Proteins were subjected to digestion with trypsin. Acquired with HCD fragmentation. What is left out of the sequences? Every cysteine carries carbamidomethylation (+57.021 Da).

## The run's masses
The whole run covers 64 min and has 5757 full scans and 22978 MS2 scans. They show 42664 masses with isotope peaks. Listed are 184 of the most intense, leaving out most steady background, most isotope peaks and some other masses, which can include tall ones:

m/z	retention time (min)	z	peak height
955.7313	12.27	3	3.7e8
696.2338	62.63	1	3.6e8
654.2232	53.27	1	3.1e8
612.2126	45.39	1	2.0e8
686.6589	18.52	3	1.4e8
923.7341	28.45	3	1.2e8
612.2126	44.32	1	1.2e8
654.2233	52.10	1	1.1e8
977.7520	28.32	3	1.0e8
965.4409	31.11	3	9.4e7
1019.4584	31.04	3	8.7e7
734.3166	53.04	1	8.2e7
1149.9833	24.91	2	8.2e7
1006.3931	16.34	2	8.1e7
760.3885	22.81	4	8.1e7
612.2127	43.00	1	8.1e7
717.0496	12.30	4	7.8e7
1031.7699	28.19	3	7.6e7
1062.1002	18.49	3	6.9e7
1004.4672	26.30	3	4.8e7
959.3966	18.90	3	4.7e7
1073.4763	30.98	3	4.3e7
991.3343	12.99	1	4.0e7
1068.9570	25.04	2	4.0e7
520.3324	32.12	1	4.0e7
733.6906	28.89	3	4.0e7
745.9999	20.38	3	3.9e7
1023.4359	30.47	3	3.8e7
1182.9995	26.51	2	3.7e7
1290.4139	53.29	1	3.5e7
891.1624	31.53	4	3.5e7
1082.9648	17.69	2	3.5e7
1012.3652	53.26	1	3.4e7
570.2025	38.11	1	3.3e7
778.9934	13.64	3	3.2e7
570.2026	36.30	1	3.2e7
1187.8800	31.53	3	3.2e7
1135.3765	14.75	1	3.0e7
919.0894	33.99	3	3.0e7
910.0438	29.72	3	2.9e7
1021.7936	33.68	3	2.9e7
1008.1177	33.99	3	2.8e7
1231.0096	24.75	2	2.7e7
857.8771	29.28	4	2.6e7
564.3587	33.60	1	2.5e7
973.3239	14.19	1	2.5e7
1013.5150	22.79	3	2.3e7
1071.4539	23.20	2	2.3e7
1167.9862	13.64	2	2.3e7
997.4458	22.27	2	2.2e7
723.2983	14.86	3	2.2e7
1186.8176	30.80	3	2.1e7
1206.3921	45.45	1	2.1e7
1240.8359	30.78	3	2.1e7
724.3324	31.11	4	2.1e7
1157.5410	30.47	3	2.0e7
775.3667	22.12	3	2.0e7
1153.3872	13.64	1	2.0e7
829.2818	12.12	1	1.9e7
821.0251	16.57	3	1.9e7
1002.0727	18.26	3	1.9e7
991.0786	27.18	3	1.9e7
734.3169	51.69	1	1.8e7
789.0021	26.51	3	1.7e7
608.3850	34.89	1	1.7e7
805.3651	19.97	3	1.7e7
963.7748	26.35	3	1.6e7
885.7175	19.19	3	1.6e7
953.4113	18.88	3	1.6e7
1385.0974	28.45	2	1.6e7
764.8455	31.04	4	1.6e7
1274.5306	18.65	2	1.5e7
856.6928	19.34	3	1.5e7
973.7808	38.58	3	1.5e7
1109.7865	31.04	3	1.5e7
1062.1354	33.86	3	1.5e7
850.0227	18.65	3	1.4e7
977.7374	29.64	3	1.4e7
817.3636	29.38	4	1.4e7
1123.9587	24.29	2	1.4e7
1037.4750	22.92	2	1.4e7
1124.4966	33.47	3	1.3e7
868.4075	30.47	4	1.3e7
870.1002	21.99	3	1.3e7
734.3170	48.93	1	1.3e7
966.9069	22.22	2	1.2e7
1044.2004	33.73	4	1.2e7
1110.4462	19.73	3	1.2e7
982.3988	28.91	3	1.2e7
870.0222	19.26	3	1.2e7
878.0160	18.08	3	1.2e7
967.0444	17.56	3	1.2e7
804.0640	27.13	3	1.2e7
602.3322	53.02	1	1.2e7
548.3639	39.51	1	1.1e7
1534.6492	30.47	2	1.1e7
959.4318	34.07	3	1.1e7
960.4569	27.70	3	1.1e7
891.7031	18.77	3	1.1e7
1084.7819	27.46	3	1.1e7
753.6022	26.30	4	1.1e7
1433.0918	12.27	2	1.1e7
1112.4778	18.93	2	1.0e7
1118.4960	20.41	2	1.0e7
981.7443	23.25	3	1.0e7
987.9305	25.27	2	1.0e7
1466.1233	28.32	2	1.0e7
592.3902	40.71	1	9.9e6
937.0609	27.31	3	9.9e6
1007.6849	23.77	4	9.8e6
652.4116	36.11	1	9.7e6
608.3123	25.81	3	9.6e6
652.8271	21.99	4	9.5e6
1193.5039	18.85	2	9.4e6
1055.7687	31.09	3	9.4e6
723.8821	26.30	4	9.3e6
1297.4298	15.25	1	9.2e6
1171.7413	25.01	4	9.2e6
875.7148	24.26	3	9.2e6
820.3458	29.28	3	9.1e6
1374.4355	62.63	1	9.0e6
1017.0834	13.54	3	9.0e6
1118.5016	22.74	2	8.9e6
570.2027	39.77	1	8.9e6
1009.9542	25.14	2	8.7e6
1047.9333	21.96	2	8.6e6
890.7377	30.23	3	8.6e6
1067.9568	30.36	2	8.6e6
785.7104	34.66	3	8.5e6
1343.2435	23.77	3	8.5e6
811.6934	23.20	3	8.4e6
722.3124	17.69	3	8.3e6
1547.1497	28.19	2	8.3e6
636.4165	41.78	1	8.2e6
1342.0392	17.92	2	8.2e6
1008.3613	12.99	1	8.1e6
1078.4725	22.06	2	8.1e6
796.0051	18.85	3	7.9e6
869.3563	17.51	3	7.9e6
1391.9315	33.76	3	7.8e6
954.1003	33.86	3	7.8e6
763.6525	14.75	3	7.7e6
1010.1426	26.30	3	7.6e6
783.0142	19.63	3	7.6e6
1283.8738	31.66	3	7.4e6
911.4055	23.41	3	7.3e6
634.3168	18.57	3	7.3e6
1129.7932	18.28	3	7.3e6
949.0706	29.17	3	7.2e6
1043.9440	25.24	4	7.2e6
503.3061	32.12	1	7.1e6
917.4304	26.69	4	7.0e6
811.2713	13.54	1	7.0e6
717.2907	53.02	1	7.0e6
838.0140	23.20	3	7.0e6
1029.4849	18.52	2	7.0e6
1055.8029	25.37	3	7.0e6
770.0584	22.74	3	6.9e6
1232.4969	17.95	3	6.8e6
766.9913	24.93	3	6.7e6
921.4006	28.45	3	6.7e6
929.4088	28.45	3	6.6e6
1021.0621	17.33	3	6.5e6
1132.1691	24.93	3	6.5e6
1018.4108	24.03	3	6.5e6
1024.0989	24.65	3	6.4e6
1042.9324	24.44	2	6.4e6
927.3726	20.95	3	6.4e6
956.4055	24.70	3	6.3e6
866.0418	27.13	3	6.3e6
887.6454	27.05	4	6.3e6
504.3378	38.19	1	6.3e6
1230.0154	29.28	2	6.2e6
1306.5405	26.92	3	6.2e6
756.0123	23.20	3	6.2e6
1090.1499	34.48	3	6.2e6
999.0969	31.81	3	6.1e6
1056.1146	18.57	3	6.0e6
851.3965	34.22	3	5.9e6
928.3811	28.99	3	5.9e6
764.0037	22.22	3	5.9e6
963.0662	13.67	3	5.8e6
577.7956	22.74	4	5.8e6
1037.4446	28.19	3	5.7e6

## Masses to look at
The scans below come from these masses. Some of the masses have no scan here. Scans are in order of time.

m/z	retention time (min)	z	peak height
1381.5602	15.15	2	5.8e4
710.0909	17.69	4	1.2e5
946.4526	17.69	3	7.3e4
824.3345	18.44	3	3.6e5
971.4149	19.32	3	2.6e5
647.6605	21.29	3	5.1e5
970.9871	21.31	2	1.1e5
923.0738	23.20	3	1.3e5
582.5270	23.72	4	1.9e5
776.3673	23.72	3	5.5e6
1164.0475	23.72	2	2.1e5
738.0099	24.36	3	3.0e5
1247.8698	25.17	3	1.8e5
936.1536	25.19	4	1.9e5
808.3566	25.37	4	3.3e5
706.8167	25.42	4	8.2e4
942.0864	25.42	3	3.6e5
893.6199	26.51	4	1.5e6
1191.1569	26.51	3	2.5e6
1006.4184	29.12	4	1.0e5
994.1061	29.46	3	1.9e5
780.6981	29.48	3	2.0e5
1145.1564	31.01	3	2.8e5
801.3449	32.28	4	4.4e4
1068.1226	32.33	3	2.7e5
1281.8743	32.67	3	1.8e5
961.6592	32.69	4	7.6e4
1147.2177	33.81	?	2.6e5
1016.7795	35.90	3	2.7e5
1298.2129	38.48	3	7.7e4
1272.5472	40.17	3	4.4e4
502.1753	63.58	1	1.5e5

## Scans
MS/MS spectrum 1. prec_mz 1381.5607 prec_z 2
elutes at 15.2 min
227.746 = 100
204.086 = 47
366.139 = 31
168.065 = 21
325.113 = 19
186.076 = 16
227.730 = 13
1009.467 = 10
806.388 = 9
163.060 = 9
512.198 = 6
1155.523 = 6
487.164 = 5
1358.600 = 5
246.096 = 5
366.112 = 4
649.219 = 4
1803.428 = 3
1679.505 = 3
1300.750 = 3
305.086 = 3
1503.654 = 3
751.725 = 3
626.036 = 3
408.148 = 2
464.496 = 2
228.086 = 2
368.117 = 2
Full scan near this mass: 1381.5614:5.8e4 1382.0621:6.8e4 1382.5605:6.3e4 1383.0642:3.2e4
Putative peptide: unassigned

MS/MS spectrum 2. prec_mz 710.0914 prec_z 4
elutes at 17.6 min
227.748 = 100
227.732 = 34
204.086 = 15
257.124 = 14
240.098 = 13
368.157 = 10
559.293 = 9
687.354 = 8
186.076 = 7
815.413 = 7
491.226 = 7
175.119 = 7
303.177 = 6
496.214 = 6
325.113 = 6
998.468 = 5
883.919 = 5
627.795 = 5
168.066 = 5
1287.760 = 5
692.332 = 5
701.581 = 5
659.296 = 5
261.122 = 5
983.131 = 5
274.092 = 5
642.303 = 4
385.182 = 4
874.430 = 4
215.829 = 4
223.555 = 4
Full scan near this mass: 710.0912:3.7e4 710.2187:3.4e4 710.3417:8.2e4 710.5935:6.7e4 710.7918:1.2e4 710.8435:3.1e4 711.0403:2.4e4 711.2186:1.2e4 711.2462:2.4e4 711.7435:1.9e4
Putative peptide: YPPQQQQQQQQQQQQQQQQQQR (probable)
Peak labels: 175.119 is y1, 261.122 is b2, 303.177 is y2, 559.293 is y4, 687.354 is y5, 815.413 is y6, 998.468 is b8

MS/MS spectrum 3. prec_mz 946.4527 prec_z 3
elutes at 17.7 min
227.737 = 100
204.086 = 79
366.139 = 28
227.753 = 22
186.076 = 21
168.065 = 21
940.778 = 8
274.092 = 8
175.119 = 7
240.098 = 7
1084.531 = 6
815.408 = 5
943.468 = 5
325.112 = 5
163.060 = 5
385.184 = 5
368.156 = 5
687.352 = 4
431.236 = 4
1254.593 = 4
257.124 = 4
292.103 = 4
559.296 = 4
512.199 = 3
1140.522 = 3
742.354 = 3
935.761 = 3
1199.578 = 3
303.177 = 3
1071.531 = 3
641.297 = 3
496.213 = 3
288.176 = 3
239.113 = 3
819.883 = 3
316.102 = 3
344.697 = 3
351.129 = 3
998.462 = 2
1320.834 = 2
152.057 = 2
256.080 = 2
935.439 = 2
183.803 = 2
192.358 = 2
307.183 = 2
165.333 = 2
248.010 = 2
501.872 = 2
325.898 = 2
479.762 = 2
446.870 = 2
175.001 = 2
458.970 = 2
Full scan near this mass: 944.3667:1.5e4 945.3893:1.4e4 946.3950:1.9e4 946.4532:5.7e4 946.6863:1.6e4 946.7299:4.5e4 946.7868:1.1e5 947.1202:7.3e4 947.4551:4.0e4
Same neutral mass as scan 2, in a different charge state and at about the same time. Recurring here: that scan's b8, y1, y2, y4, y5 and y6.
Putative peptide: YPPQQQQQQQQQQQQQQQQQQR (probable)
Peak labels: 175.119 is y1, 303.177 is y2, 431.236 is y3, 559.296 is y4, 687.352 is y5, 742.354 is b6, 815.408 is y6, 940.778 is precursor-17^3+, 943.468 is y7, 998.462 is b8, 1071.531 is y8, 1199.578 is y9, 1254.593 is b10

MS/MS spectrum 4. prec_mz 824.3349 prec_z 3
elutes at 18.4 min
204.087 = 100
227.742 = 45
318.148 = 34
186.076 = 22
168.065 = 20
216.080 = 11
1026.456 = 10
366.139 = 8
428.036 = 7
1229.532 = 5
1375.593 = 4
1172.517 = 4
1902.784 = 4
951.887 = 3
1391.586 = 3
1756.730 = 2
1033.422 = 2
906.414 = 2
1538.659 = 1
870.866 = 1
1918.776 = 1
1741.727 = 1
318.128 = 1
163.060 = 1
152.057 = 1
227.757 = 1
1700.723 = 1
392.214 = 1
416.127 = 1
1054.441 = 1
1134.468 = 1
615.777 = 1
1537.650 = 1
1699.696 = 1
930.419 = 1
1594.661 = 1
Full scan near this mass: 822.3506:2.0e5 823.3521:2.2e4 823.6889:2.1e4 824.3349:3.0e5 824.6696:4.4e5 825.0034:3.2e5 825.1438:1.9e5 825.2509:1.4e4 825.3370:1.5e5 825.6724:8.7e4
Putative peptide: TSEN[Glycan:HexNAc5Hex3Fuc1]SSAK (probable)
Peak labels: 168.065 is ox HexNAc-2H2O, 186.076 is ox HexNAc-H2O, 204.087 is ox HexNAc, 318.128 is b3, 318.148 is y6^2+, 366.139 is ox HexHexNAc, 392.214 is y4, 1026.456 is Y1, 1172.517 is Y1+Fuc, 1229.532 is Y2, 1375.593 is Y2+Fuc, 1391.586 is Y3

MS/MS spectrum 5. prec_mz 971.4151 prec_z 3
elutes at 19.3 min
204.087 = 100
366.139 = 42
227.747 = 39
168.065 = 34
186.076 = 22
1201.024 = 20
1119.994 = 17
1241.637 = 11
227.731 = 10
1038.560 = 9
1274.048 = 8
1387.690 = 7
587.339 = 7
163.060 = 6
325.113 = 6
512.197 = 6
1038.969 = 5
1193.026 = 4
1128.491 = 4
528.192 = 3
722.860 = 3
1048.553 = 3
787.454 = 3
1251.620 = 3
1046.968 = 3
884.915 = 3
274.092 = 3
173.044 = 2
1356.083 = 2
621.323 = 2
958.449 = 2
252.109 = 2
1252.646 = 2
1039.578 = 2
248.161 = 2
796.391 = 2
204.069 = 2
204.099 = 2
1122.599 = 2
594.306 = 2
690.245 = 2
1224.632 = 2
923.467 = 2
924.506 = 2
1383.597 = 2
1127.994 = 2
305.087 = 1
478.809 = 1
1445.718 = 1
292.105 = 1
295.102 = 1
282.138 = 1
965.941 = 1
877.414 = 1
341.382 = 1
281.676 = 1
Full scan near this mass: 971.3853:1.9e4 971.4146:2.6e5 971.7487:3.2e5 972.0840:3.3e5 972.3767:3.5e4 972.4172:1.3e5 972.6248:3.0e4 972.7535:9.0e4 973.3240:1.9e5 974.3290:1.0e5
Putative peptide: NHSIPLETK, glycosylated (about 1874 Da of glycan, composition uncertain) (probable)
Peak labels: 168.065 is ox HexNAc-2H2O, 186.076 is ox HexNAc-H2O, 204.087 is ox HexNAc, 248.161 is y2, 252.109 is b2, 366.139 is ox HexHexNAc, 512.197 is ox HexHexNAcFuc, 528.192 is ox Hex2HexNAc, 587.339 is y5, 621.323 is Y1^2+, 722.860 is Y2^2+, 787.454 is y7, 884.915 is Y4^2+, 924.506 is y8, 965.941 is Y5^2+, 1038.560 is Y0, 1241.637 is Y1, 1387.690 is Y1+Fuc

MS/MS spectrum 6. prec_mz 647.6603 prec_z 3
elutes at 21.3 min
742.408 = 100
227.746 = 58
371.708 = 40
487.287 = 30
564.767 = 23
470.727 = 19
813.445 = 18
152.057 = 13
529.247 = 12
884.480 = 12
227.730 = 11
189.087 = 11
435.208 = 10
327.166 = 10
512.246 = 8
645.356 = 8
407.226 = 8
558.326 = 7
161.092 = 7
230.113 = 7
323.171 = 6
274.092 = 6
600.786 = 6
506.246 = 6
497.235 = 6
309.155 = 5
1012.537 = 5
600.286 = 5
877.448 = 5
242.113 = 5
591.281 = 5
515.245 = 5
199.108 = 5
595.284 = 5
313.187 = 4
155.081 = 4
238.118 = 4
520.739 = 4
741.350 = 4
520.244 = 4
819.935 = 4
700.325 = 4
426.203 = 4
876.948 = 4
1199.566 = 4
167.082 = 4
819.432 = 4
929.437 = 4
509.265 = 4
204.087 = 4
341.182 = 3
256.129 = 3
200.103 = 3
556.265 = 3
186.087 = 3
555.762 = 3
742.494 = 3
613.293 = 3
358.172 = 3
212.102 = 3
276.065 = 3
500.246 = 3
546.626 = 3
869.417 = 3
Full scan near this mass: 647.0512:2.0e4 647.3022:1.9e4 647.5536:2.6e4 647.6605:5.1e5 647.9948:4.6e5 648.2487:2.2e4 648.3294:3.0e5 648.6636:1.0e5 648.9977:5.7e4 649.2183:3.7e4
Putative peptide: STPTQGQTQQAAPSAPGSVK (confident)
Peak labels: 155.081 is internal PG, 161.092 is a2, 186.087 is internal QG, 189.087 is b2, 199.108 is internal TP, 200.103 is internal QA, 212.102 is internal TQ-18, 230.113 is internal TQ, 238.118 is internal APS-18, 242.113 is internal PGS, 256.129 is internal APS, 309.155 is internal PTQ-18, 327.166 is internal PTQ, 341.182 is internal PGSV, 358.172 is internal QTQ, 371.708 is y8^2+, 407.226 is y9^2+, 487.287 is y5, 497.235 is b5-18, 512.246 is internal PTQGQ, 515.245 is b5, 558.326 is y6, 613.293 is internal PTQGQT, 645.356 is y7, 700.325 is b7, 742.408 is y8, 813.445 is y9, 876.948 is y18^2+, 877.448 is y18^2+ iso1, 884.480 is y10, 929.437 is b9, 1012.537 is y11, 1199.566 is b12

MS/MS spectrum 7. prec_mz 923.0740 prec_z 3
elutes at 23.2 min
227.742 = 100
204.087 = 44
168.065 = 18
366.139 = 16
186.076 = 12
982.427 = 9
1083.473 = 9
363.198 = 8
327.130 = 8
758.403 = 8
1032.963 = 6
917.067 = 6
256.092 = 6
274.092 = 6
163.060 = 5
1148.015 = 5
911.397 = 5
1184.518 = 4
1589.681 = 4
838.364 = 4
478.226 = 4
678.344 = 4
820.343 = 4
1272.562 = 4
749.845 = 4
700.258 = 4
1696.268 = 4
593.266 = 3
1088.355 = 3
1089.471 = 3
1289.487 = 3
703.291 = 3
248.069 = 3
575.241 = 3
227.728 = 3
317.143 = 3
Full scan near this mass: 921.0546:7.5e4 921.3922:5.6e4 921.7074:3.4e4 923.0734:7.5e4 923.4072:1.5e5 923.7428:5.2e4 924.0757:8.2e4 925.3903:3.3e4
Putative peptide: GDTAQTEPQHLSGSSSTTGSCSLDSTR (probable)
Peak labels: 256.092 is b3-18, 327.130 is b4-18, 363.198 is y3, 478.226 is y4, 678.344 is y6, 703.291 is b7, 838.364 is y7, 911.397 is y18-18^2+, 917.067 is precursor-18^3+, 982.427 is y9, 1032.963 is y20^2+, 1083.473 is y10, 1148.015 is y22^2+, 1184.518 is y11, 1589.681 is y16

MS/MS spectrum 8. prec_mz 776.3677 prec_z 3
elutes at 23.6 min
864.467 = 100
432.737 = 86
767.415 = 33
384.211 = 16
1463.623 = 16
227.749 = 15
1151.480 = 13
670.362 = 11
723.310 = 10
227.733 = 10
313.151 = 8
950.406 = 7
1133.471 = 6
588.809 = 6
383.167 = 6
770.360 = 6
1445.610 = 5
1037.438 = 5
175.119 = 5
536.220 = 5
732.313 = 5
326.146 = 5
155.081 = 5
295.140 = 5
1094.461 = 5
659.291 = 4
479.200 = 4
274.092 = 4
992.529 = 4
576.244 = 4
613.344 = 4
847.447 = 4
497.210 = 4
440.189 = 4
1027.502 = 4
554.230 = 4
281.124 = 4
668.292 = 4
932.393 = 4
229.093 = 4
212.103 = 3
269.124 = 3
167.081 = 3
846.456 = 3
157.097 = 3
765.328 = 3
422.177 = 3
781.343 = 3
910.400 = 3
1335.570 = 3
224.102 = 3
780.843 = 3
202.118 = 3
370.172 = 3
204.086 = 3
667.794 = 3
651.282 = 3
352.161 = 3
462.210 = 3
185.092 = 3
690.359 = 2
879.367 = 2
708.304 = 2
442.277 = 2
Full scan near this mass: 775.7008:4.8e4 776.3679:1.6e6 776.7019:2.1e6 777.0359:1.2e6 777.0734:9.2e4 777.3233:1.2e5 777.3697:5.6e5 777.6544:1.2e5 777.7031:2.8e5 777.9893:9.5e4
Putative peptide: GGGGPGGGGPGGGGASGGPSQPPGGGGPGIR (confident)
Peak labels: 155.081 is internal GP, 157.097 is internal PS-28, 167.081 is internal PS-18, 175.119 is y1, 185.092 is internal PS, 212.103 is internal GGP, 229.093 is b4, 269.124 is internal GGGP, 295.140 is internal PSQ-18, 313.151 is internal PSQ, 326.146 is b5, 370.172 is internal GPSQ, 383.167 is b6, 384.211 is y9^2+, 422.177 is b7-18, 432.737 is y10^2+, 440.189 is b7, 442.277 is y4, 479.200 is b8-18, 497.210 is b8, 536.220 is b9-18, 554.230 is b9, 588.809 is y13^2+, 613.344 is y7, 651.282 is b10, 670.362 is y8, 708.304 is b11, 765.328 is b12, 767.415 is y9, 770.360 is precursor-18^3+, 847.447 is y10-17, 864.467 is y10, 879.367 is b14, 932.393 is b15-18, 950.406 is b15, 992.529 is y11, 1037.438 is b16, 1094.461 is b17, 1133.471 is b18-18, 1151.480 is b18, 1335.570 is b20, 1445.610 is b21-18, 1463.623 is b21

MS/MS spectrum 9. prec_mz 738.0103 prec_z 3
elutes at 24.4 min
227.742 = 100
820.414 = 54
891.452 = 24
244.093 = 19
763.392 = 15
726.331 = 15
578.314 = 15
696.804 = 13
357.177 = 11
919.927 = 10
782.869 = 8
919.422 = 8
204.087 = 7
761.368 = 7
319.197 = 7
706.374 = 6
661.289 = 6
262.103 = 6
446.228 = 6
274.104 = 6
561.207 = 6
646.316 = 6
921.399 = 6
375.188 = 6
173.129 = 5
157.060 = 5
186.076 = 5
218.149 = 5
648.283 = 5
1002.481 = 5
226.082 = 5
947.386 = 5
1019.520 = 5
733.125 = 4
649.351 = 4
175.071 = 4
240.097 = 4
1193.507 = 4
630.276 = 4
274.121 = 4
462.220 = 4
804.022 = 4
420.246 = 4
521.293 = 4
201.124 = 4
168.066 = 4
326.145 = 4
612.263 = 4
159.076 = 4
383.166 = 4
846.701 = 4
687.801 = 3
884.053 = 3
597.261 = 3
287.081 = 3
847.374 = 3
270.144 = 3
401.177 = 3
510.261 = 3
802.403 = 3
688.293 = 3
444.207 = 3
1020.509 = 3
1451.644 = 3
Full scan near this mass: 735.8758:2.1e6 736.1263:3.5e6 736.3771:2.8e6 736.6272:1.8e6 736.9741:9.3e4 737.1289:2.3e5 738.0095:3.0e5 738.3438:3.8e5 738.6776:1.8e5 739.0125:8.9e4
Putative peptide: SSSISGEICGSQQAGGGAGTTTAK (confident)
Peak labels: 157.060 is b2-18, 159.076 is internal GT, 175.071 is b2, 201.124 is y2-17, 218.149 is y2, 244.093 is b3-18, 262.103 is b3, 274.104 is internal SGE, 274.121 is internal IC, 319.197 is y3, 357.177 is b4-18, 375.188 is b4, 401.177 is internal GSQQ, 420.246 is y4, 444.207 is b5-18, 446.228 is y11^2+, 462.220 is b5, 510.261 is y12^2+, 521.293 is y5, 578.314 is y6, 630.276 is b7-18, 646.316 is y15^2+, 648.283 is b7, 649.351 is y7, 706.374 is y8, 726.331 is y16^2+, 761.368 is b8, 763.392 is y9, 782.869 is y17^2+, 802.403 is y10-18, 820.414 is y10, 891.452 is y11, 919.422 is y20^2+, 919.927 is y20^2+ iso1, 921.399 is b9, 1002.481 is y12-17, 1019.520 is y12, 1193.507 is b12, 1451.644 is y16

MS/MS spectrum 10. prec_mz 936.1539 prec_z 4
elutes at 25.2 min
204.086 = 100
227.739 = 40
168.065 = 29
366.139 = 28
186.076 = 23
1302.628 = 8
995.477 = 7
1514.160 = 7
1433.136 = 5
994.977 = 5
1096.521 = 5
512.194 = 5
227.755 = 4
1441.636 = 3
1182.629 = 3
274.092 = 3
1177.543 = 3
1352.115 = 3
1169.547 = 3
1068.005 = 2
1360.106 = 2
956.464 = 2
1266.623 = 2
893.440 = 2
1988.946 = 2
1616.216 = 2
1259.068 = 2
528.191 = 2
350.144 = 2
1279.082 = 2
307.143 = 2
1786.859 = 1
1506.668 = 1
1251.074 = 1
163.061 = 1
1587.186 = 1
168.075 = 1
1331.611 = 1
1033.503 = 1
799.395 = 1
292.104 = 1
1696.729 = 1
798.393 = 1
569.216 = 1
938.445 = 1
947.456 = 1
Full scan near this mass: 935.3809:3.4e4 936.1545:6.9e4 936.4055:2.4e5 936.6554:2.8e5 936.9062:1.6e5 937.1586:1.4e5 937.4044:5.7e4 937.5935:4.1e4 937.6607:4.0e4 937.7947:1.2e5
Putative peptide: LNQASFHSAPNVNVCK, glycosylated (about 1956 Da of glycan, composition uncertain) (probable)
Peak labels: 168.065 is ox HexNAc-2H2O, 186.076 is ox HexNAc-H2O, 204.086 is ox HexNAc, 307.143 is y2, 366.139 is ox HexHexNAc, 512.194 is ox HexHexNAcFuc, 528.191 is ox Hex2HexNAc, 798.393 is b7, 893.440 is Y0^2+, 938.445 is b9-18, 956.464 is b9, 994.977 is Y1^2+, 995.477 is Y1^2+ iso1, 1068.005 is Y1+Fuc^2+, 1096.521 is Y2^2+, 1169.547 is Y2+Fuc^2+, 1177.543 is Y3^2+, 1266.623 is b12, 1988.946 is Y1

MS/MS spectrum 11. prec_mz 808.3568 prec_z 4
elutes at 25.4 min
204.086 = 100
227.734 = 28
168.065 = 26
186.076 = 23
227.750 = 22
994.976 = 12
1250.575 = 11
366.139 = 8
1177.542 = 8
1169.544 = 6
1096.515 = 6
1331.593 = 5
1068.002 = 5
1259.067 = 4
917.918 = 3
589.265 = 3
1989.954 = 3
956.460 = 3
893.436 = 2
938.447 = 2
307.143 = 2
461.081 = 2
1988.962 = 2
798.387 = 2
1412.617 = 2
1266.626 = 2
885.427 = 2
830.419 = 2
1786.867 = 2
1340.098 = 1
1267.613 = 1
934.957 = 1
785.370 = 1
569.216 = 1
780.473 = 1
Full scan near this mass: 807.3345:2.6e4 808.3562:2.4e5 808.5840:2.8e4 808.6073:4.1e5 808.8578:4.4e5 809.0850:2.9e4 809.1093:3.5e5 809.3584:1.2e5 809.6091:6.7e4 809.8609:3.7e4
Putative peptide: LNQASFHSAPNVN[Glycan:HexNAc4Hex3Fuc1]VCK (probable)
Peak labels: 168.065 is ox HexNAc-2H2O, 186.076 is ox HexNAc-H2O, 204.086 is ox HexNAc, 307.143 is y2, 366.139 is ox HexHexNAc, 785.370 is Y3^3+, 798.387 is b7, 830.419 is y7, 885.427 is b8, 893.436 is Y0^2+, 938.447 is b9-18, 956.460 is b9, 994.976 is Y1^2+, 1068.002 is Y1+Fuc^2+, 1096.515 is Y2^2+, 1169.544 is Y2+Fuc^2+, 1177.542 is Y3^2+, 1266.626 is b12, 1988.962 is Y1, 1989.954 is Y1 iso1

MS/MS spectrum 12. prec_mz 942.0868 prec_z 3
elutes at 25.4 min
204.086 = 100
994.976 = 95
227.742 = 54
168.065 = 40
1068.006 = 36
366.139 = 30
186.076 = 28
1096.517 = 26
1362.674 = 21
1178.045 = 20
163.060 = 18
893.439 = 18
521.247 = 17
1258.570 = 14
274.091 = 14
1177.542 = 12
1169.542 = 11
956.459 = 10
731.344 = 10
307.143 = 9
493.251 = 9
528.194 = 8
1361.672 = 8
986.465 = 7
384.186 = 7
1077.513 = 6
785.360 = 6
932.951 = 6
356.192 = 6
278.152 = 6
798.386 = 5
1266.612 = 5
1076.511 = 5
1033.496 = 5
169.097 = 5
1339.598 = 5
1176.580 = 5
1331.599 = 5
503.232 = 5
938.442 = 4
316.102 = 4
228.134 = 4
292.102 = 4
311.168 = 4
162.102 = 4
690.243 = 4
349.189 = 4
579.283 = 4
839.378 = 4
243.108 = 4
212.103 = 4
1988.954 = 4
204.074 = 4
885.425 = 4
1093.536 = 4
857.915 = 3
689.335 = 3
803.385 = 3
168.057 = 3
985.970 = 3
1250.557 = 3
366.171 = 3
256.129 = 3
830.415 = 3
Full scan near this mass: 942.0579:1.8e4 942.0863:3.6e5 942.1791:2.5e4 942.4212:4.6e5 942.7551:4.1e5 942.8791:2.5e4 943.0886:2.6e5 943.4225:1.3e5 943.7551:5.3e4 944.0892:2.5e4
Putative peptide: LNQASFHSAPNVNVCK, glycosylated (about 1038 Da of glycan, composition uncertain) (probable)
Peak labels: 168.065 is ox HexNAc-2H2O, 169.097 is internal AP, 186.076 is ox HexNAc-H2O, 204.086 is ox HexNAc, 212.103 is internal PN, 228.134 is b2, 243.108 is internal NQ, 256.129 is internal SAP, 307.143 is y2, 311.168 is internal PNV, 356.192 is b3, 366.139 is ox HexHexNAc, 503.232 is y4-17, 528.194 is ox Hex2HexNAc, 731.344 is Y2^3+, 785.360 is Y3^3+, 798.386 is b7, 830.415 is y7, 839.378 is Y4^3+, 885.425 is b8, 893.439 is Y0^2+, 938.442 is b9-18, 956.459 is b9, 994.976 is Y1^2+, 1068.006 is Y1+Fuc^2+, 1096.517 is Y2^2+, 1169.542 is Y2+Fuc^2+, 1177.542 is Y3^2+, 1178.045 is Y3^2+ iso1, 1258.570 is Y4^2+, 1266.612 is b12, 1339.598 is Y5^2+, 1988.954 is Y1

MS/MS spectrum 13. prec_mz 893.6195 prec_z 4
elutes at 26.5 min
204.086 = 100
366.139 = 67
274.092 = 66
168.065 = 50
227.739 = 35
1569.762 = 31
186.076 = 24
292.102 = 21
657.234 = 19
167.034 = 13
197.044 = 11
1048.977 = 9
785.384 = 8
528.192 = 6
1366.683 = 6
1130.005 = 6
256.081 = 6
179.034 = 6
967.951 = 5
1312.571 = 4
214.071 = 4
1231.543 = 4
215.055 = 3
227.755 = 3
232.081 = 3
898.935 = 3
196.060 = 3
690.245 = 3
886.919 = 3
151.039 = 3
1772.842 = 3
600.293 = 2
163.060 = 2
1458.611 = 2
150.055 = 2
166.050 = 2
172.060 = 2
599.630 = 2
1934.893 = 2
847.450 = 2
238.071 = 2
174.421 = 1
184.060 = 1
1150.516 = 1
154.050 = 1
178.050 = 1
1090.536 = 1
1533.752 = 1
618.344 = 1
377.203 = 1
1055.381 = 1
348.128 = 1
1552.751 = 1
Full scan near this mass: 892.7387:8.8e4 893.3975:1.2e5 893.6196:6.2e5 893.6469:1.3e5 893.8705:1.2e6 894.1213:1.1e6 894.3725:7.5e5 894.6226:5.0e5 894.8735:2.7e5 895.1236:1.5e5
Putative peptide: YLN[Glycan:HexNAc4Hex5NeuAc2]ETQQLTEK (probable)
Peak labels: 168.065 is ox HexNAc-2H2O, 186.076 is ox HexNAc-H2O, 204.086 is ox HexNAc, 274.092 is ox NeuAc-H2O, 292.102 is ox NeuAc, 366.139 is ox HexHexNAc, 377.203 is y3, 528.192 is ox Hex2HexNAc, 618.344 is y5, 657.234 is ox HexHexNAcNeuAc, 785.384 is Y1^2+, 847.450 is y7, 886.919 is Y2^2+, 967.951 is Y3^2+, 1048.977 is Y4^2+, 1090.536 is y9, 1130.005 is Y5^2+, 1366.683 is Y0, 1569.762 is Y1, 1772.842 is Y2, 1934.893 is Y3

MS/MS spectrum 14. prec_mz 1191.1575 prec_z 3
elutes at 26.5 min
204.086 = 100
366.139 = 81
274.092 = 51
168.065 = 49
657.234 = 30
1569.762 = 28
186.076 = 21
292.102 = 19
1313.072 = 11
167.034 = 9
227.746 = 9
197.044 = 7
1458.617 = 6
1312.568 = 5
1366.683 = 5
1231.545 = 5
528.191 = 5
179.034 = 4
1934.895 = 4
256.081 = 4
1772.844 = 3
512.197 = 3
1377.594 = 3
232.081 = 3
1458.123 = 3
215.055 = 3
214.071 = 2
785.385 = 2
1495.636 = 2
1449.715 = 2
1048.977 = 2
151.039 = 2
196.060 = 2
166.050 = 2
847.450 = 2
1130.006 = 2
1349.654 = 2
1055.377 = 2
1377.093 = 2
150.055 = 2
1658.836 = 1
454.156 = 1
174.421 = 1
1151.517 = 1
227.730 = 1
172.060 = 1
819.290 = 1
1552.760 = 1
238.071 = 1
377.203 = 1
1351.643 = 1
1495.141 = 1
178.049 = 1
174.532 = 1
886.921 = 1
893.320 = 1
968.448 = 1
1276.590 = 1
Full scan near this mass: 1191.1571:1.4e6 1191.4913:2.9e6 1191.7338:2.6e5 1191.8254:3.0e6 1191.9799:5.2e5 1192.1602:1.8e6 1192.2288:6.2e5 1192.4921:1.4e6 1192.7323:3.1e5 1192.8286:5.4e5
Putative peptide: YLNETQQLTEK, glycosylated (about 2205 Da of glycan, composition uncertain) (probable)
Peak labels: 168.065 is ox HexNAc-2H2O, 186.076 is ox HexNAc-H2O, 204.086 is ox HexNAc, 274.092 is ox NeuAc-H2O, 292.102 is ox NeuAc, 366.139 is ox HexHexNAc, 377.203 is y3, 528.191 is ox Hex2HexNAc, 657.234 is ox HexHexNAcNeuAc, 785.385 is Y1^2+, 847.450 is y7, 886.921 is Y2^2+, 1048.977 is Y4^2+, 1130.006 is Y5^2+, 1366.683 is Y0, 1569.762 is Y1, 1772.844 is Y2, 1934.895 is Y3

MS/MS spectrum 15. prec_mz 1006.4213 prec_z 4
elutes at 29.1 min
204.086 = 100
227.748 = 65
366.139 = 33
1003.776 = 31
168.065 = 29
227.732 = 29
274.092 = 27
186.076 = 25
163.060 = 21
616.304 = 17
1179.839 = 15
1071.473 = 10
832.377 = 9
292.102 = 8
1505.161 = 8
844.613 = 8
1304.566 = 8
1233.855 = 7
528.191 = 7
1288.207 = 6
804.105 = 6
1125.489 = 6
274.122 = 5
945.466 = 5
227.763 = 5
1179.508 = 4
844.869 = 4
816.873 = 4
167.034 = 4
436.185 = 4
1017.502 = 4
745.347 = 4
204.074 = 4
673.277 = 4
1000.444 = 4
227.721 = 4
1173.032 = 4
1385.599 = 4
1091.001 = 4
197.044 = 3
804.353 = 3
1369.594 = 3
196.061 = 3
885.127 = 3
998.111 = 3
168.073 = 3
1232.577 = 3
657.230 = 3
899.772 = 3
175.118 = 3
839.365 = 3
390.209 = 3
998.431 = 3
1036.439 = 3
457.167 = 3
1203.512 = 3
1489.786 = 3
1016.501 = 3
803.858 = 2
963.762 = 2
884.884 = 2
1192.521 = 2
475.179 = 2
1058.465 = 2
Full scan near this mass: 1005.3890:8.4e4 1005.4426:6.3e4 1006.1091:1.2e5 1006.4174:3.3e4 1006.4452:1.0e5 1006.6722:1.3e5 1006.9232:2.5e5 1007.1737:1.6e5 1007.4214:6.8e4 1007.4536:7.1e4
Putative peptide: unidentified

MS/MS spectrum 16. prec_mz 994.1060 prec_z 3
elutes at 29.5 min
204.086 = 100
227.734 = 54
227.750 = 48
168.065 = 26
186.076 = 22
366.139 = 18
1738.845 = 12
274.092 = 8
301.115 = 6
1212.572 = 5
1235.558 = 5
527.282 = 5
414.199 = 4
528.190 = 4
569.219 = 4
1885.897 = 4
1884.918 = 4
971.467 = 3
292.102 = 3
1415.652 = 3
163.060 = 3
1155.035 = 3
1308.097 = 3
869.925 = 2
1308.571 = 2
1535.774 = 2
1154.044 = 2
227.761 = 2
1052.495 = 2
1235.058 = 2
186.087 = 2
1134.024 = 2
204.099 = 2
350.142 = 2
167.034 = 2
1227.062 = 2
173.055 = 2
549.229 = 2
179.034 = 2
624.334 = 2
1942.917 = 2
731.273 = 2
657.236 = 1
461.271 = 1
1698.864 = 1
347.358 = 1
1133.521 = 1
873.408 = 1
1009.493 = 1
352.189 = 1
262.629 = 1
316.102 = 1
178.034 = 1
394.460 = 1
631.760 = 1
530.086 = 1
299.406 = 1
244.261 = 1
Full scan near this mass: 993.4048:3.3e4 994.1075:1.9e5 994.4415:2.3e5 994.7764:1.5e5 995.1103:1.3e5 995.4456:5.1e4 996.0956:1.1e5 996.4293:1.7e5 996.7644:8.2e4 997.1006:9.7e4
Putative peptide: DGQLLPSSNYSNIK with an N-glycan of about 1445 Da, composition not settled (probable)
Peak labels: 168.065 is ox HexNAc-2H2O, 173.055 is b2, 186.076 is ox HexNAc-H2O, 186.087 is internal GQ, 204.086 is ox HexNAc, 301.115 is b3, 366.139 is ox HexHexNAc, 414.199 is b4, 461.271 is y4, 527.282 is b5, 528.190 is ox Hex2HexNAc, 549.229 is internal PSSNY, 624.334 is b6, 869.925 is Y1^2+, 971.467 is Y2^2+, 1009.493 is y9, 1052.495 is Y3^2+, 1133.521 is Y4^2+, 1134.024 is Y4^2+ iso1, 1535.774 is Y0, 1738.845 is Y1, 1884.918 is Y1+Fuc

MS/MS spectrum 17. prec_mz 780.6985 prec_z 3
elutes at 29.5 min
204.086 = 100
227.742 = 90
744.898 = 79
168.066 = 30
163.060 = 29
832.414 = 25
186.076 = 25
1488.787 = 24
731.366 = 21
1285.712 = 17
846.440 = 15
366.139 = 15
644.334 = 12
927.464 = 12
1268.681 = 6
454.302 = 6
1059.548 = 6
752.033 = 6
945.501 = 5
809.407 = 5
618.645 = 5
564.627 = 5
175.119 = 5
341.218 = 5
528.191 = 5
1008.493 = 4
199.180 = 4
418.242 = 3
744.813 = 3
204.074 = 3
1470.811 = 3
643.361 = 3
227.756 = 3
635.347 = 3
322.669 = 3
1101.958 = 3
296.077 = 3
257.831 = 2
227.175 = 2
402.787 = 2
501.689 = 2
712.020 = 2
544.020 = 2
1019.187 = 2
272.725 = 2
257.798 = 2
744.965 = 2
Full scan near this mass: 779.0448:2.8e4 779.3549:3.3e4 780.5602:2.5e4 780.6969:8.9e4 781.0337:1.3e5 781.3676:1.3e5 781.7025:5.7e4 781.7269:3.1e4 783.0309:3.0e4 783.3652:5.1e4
Putative peptide: LLN[Glycan:HexNAc2Hex4]LTSPEATAR (probable)
Peak labels: 168.066 is ox HexNAc-2H2O, 175.119 is y1, 186.076 is ox HexNAc-H2O, 199.180 is a2, 204.086 is ox HexNAc, 227.175 is b2, 322.669 is y6^2+, 341.218 is b3, 366.139 is ox HexHexNAc, 418.242 is y4, 454.302 is b4, 528.191 is ox Hex2HexNAc, 564.627 is Y2^3+, 618.645 is Y3^3+, 643.361 is Y0^2+, 644.334 is y6, 731.366 is y7, 744.898 is Y1^2+, 832.414 is y8, 846.440 is Y2^2+, 927.464 is Y3^2+, 945.501 is y9, 1008.493 is Y4^2+, 1059.548 is y10, 1285.712 is Y0, 1488.787 is Y1

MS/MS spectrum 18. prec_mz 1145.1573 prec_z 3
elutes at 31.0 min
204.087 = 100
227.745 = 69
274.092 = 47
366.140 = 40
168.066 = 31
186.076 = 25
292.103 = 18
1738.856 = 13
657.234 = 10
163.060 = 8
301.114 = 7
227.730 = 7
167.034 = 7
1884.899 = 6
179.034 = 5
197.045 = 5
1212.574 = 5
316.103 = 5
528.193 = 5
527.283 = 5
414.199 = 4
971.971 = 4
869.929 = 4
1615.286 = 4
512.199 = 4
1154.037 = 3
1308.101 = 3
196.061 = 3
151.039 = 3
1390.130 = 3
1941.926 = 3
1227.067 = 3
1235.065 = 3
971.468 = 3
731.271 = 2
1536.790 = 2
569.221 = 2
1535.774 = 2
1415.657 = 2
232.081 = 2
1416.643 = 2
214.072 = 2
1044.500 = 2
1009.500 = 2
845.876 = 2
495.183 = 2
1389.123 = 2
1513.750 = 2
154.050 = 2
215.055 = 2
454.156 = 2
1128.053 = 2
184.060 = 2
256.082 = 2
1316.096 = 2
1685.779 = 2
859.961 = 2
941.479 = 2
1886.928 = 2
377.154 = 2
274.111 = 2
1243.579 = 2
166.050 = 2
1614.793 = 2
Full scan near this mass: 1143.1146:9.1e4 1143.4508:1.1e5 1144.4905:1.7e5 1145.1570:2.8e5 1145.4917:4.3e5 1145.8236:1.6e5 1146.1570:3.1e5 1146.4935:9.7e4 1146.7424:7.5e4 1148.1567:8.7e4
Putative peptide: DGQLLPSSN[Glycan:HexNAc4Hex4Fuc1NeuAc1]YSNIK (probable)
Peak labels: 168.066 is ox HexNAc-2H2O, 186.076 is ox HexNAc-H2O, 204.087 is ox HexNAc, 274.092 is ox NeuAc-H2O, 292.103 is ox NeuAc, 301.114 is b3, 366.140 is ox HexHexNAc, 414.199 is b4, 512.199 is ox HexHexNAcFuc, 527.283 is b5, 528.193 is ox Hex2HexNAc, 657.234 is ox HexHexNAcNeuAc, 869.929 is Y1^2+, 971.468 is Y2^2+, 971.971 is Y2^2+ iso1, 1009.500 is y9, 1044.500 is Y2+Fuc^2+, 1535.774 is Y0, 1536.790 is Y0 iso1, 1738.856 is Y1, 1884.899 is Y1+Fuc, 1941.926 is Y2

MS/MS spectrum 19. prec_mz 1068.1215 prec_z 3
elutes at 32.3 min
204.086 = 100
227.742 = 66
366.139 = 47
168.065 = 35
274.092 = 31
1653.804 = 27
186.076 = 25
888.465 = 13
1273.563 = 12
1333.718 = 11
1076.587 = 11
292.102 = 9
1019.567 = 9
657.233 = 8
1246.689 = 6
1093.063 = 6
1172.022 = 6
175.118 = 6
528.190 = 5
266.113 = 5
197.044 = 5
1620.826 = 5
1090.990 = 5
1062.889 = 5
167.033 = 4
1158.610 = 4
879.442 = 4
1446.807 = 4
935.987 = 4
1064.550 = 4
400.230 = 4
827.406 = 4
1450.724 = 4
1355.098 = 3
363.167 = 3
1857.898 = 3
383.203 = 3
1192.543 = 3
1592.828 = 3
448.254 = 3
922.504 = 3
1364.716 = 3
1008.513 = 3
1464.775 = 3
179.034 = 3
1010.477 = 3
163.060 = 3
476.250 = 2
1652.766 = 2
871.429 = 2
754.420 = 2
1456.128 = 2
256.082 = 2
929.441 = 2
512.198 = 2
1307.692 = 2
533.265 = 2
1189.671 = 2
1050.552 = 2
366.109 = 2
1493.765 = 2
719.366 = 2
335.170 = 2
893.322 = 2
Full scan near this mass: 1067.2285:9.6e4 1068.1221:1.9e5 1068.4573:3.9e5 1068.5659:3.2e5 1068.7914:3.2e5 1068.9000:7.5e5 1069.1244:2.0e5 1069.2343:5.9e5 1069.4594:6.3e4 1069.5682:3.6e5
Putative peptide: SLGNVNFSVSAEAR with an N-glycan of about 1752 Da, composition not settled (probable)
Peak labels: 168.065 is ox HexNAc-2H2O, 175.118 is y1, 186.076 is ox HexNAc-H2O, 204.086 is ox HexNAc, 274.092 is ox NeuAc-H2O, 292.102 is ox NeuAc, 366.139 is ox HexHexNAc, 528.190 is ox Hex2HexNAc, 533.265 is y5, 657.233 is ox HexHexNAcNeuAc, 719.366 is y7, 827.406 is Y1^2+, 1090.990 is Y4^2+, 1172.022 is Y5^2+, 1450.724 is Y0, 1653.804 is Y1

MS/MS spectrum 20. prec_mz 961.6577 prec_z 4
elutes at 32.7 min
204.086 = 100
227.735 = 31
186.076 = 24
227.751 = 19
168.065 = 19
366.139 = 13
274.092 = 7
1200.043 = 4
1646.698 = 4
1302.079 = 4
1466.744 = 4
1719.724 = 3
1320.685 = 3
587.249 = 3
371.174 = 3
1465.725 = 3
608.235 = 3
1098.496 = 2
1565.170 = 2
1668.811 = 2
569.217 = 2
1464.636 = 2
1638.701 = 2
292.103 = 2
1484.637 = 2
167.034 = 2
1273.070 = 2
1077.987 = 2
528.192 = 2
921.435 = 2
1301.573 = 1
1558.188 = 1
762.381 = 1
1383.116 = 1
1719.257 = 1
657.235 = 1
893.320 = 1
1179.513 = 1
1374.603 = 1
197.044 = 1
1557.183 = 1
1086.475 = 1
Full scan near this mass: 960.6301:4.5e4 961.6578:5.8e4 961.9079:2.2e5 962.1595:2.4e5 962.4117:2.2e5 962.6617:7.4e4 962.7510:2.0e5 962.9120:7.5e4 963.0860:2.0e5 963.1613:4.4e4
Putative peptide: CPLTDPQVSNYSLIECDGK, glycosylated (about 1648 Da of glycan, composition uncertain) (probable)
Peak labels: 168.065 is ox HexNAc-2H2O, 186.076 is ox HexNAc-H2O, 204.086 is ox HexNAc, 366.139 is ox HexHexNAc, 371.174 is b3, 528.192 is ox Hex2HexNAc, 587.249 is b5, 608.235 is y5, 921.435 is y8, 1098.496 is Y0^2+, 1200.043 is Y1^2+, 1273.070 is Y1+Fuc^2+, 1301.573 is Y2^2+, 1302.079 is Y2^2+ iso1, 1374.603 is Y2+Fuc^2+

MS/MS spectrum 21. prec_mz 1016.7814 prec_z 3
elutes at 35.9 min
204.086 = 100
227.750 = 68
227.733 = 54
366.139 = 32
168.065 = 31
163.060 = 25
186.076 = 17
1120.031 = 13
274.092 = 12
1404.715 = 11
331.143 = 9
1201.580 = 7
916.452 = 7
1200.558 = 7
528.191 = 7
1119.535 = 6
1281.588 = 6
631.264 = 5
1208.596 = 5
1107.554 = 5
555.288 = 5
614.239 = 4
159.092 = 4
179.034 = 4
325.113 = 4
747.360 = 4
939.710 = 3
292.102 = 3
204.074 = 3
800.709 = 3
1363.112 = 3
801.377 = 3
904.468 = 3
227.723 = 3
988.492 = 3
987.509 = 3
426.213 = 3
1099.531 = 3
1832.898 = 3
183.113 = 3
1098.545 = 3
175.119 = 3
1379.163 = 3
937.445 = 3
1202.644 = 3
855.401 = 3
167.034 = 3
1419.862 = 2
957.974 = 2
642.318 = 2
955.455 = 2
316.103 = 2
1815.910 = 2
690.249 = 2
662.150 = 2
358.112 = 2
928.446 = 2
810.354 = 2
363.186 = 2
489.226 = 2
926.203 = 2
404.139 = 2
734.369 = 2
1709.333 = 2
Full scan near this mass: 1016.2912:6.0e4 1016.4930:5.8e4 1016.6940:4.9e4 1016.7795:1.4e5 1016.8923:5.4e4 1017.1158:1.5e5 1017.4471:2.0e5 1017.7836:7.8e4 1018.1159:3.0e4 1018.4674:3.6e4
Putative peptide: LGCWNPVTGLNGSLTDK plus an N-glycan near 1216 Da; its composition is open (probable)
Peak labels: 159.092 is imm W, 168.065 is ox HexNAc-2H2O, 186.076 is ox HexNAc-H2O, 204.086 is ox HexNAc, 331.143 is b3, 363.186 is y3, 366.139 is ox HexHexNAc, 404.139 is internal GCW, 528.191 is ox Hex2HexNAc, 614.239 is b5-17, 631.264 is b5, 734.369 is y7, 800.709 is Y3^3+, 810.354 is b7-17, 904.468 is y9, 916.452 is Y0^2+, 928.446 is b8, 987.509 is y10-18, 988.492 is y10-17, 1098.545 is b10, 1119.535 is Y2^2+, 1120.031 is Y2^2+ iso1, 1200.558 is Y3^2+, 1281.588 is Y4^2+

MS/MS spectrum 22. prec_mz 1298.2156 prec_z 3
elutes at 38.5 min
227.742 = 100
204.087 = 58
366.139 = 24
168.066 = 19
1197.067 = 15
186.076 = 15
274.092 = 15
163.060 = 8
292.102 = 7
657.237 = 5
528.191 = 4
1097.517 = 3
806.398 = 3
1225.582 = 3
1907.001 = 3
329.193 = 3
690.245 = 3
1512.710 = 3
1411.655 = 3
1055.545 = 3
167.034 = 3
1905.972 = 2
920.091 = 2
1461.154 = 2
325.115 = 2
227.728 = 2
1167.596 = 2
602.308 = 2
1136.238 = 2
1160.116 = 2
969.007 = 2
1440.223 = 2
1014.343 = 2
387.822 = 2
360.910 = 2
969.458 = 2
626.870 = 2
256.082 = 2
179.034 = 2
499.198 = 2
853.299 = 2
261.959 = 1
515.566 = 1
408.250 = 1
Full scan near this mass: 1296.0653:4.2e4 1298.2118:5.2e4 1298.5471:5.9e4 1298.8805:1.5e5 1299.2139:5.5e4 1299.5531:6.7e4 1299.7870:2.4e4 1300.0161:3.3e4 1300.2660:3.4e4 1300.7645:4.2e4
Putative peptide: VYNSTLTWQQYGFLCGPR, glycosylated (about 1703 Da of glycan, composition uncertain) (probable)
Peak labels: 168.066 is ox HexNAc-2H2O, 186.076 is ox HexNAc-H2O, 204.087 is ox HexNAc, 329.193 is y3, 366.139 is ox HexHexNAc, 528.191 is ox Hex2HexNAc, 602.308 is y5, 806.398 is y7, 920.091 is Y3^3+, 969.458 is y8, 1097.517 is y9, 1197.067 is Y1^2+, 1225.582 is y10, 1411.655 is y11, 1512.710 is y12

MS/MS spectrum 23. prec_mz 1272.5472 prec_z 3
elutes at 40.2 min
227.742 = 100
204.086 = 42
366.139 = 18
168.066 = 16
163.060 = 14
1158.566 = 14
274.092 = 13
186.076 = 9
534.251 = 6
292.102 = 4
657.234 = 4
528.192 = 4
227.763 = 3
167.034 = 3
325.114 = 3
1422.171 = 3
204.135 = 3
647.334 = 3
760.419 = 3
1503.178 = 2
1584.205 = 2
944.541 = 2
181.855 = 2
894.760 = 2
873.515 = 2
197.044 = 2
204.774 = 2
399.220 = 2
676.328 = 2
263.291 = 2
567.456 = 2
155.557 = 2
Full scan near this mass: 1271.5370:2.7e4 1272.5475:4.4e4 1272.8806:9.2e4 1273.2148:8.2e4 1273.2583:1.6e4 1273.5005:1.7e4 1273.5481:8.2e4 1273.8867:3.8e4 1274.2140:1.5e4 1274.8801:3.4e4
Putative peptide: FEAENISNYTALLLSQDGK carrying about 1703 Da of N-glycan of unsettled composition (probable)
Peak labels: 168.066 is ox HexNAc-2H2O, 186.076 is ox HexNAc-H2O, 204.086 is ox HexNAc, 204.135 is y2, 366.139 is ox HexHexNAc, 528.192 is ox Hex2HexNAc, 534.251 is y5, 647.334 is y6, 760.419 is y7, 944.541 is y9, 1158.566 is Y1^2+, 1422.171 is Y4^2+, 1503.178 is Y5^2+

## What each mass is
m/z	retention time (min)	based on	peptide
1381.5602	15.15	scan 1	unlabelled
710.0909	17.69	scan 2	YPPQQQQQQQQQQQQQQQQQQR
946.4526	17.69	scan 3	YPPQQQQQQQQQQQQQQQQQQR
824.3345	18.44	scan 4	TSEN[Glycan:HexNAc5Hex3Fuc1]SSAK
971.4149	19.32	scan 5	NHSIPLETK with an N-glycan of about 1874 Da, composition not settled
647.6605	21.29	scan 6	STPTQGQTQQAAPSAPGSVK
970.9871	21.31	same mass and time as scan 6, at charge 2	STPTQGQTQQAAPSAPGSVK
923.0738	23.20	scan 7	GDTAQTEPQHLSGSSSTTGSCSLDSTR
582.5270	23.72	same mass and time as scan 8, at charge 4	GGGGPGGGGPGGGGASGGPSQPPGGGGPGIR
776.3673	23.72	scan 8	GGGGPGGGGPGGGGASGGPSQPPGGGGPGIR
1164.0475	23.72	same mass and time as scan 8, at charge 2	GGGGPGGGGPGGGGASGGPSQPPGGGGPGIR
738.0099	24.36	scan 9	SSSISGEICGSQQAGGGAGTTTAK
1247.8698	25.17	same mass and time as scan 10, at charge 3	LNQASFHSAPNVNVCK with an N-glycan of about 1956 Da, composition not settled
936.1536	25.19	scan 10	LNQASFHSAPNVNVCK, glycosylated (about 1956 Da of glycan, composition uncertain)
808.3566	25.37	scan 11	LNQASFHSAPNVN[Glycan:HexNAc4Hex3Fuc1]VCK
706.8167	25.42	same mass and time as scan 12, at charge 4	LNQASFHSAPNVNVCK, glycosylated (about 1038 Da of glycan, composition uncertain)
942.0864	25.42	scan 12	LNQASFHSAPNVNVCK plus an N-glycan near 1038 Da; its composition is open
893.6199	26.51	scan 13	YLN[Glycan:HexNAc4Hex5NeuAc2]ETQQLTEK
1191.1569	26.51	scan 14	YLNETQQLTEK, glycosylated (about 2205 Da of glycan, composition uncertain)
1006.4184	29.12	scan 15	unlabelled
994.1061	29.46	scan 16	DGQLLPSSNYSNIK, glycosylated (about 1445 Da of glycan, composition uncertain)
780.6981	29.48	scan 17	LLN[Glycan:HexNAc2Hex4]LTSPEATAR
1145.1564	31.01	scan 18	DGQLLPSSN[Glycan:HexNAc4Hex4Fuc1NeuAc1]YSNIK
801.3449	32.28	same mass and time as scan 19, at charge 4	SLGNVNFSVSAEAR plus an N-glycan near 1752 Da; its composition is open
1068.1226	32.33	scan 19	SLGNVNFSVSAEAR carrying about 1752 Da of N-glycan of unsettled composition
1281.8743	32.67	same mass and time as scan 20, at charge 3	CPLTDPQVSNYSLIECDGK, glycosylated (about 1648 Da of glycan, composition uncertain)
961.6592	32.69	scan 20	CPLTDPQVSNYSLIECDGK with an N-glycan of about 1648 Da, composition not settled
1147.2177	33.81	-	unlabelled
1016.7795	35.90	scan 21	LGCWNPVTGLNGSLTDK, glycosylated (about 1216 Da of glycan, composition uncertain)
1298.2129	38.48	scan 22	VYNSTLTWQQYGFLCGPR, glycosylated (about 1703 Da of glycan, composition uncertain)
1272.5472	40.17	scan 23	FEAENISNYTALLLSQDGK, glycosylated (about 1703 Da of glycan, composition uncertain)
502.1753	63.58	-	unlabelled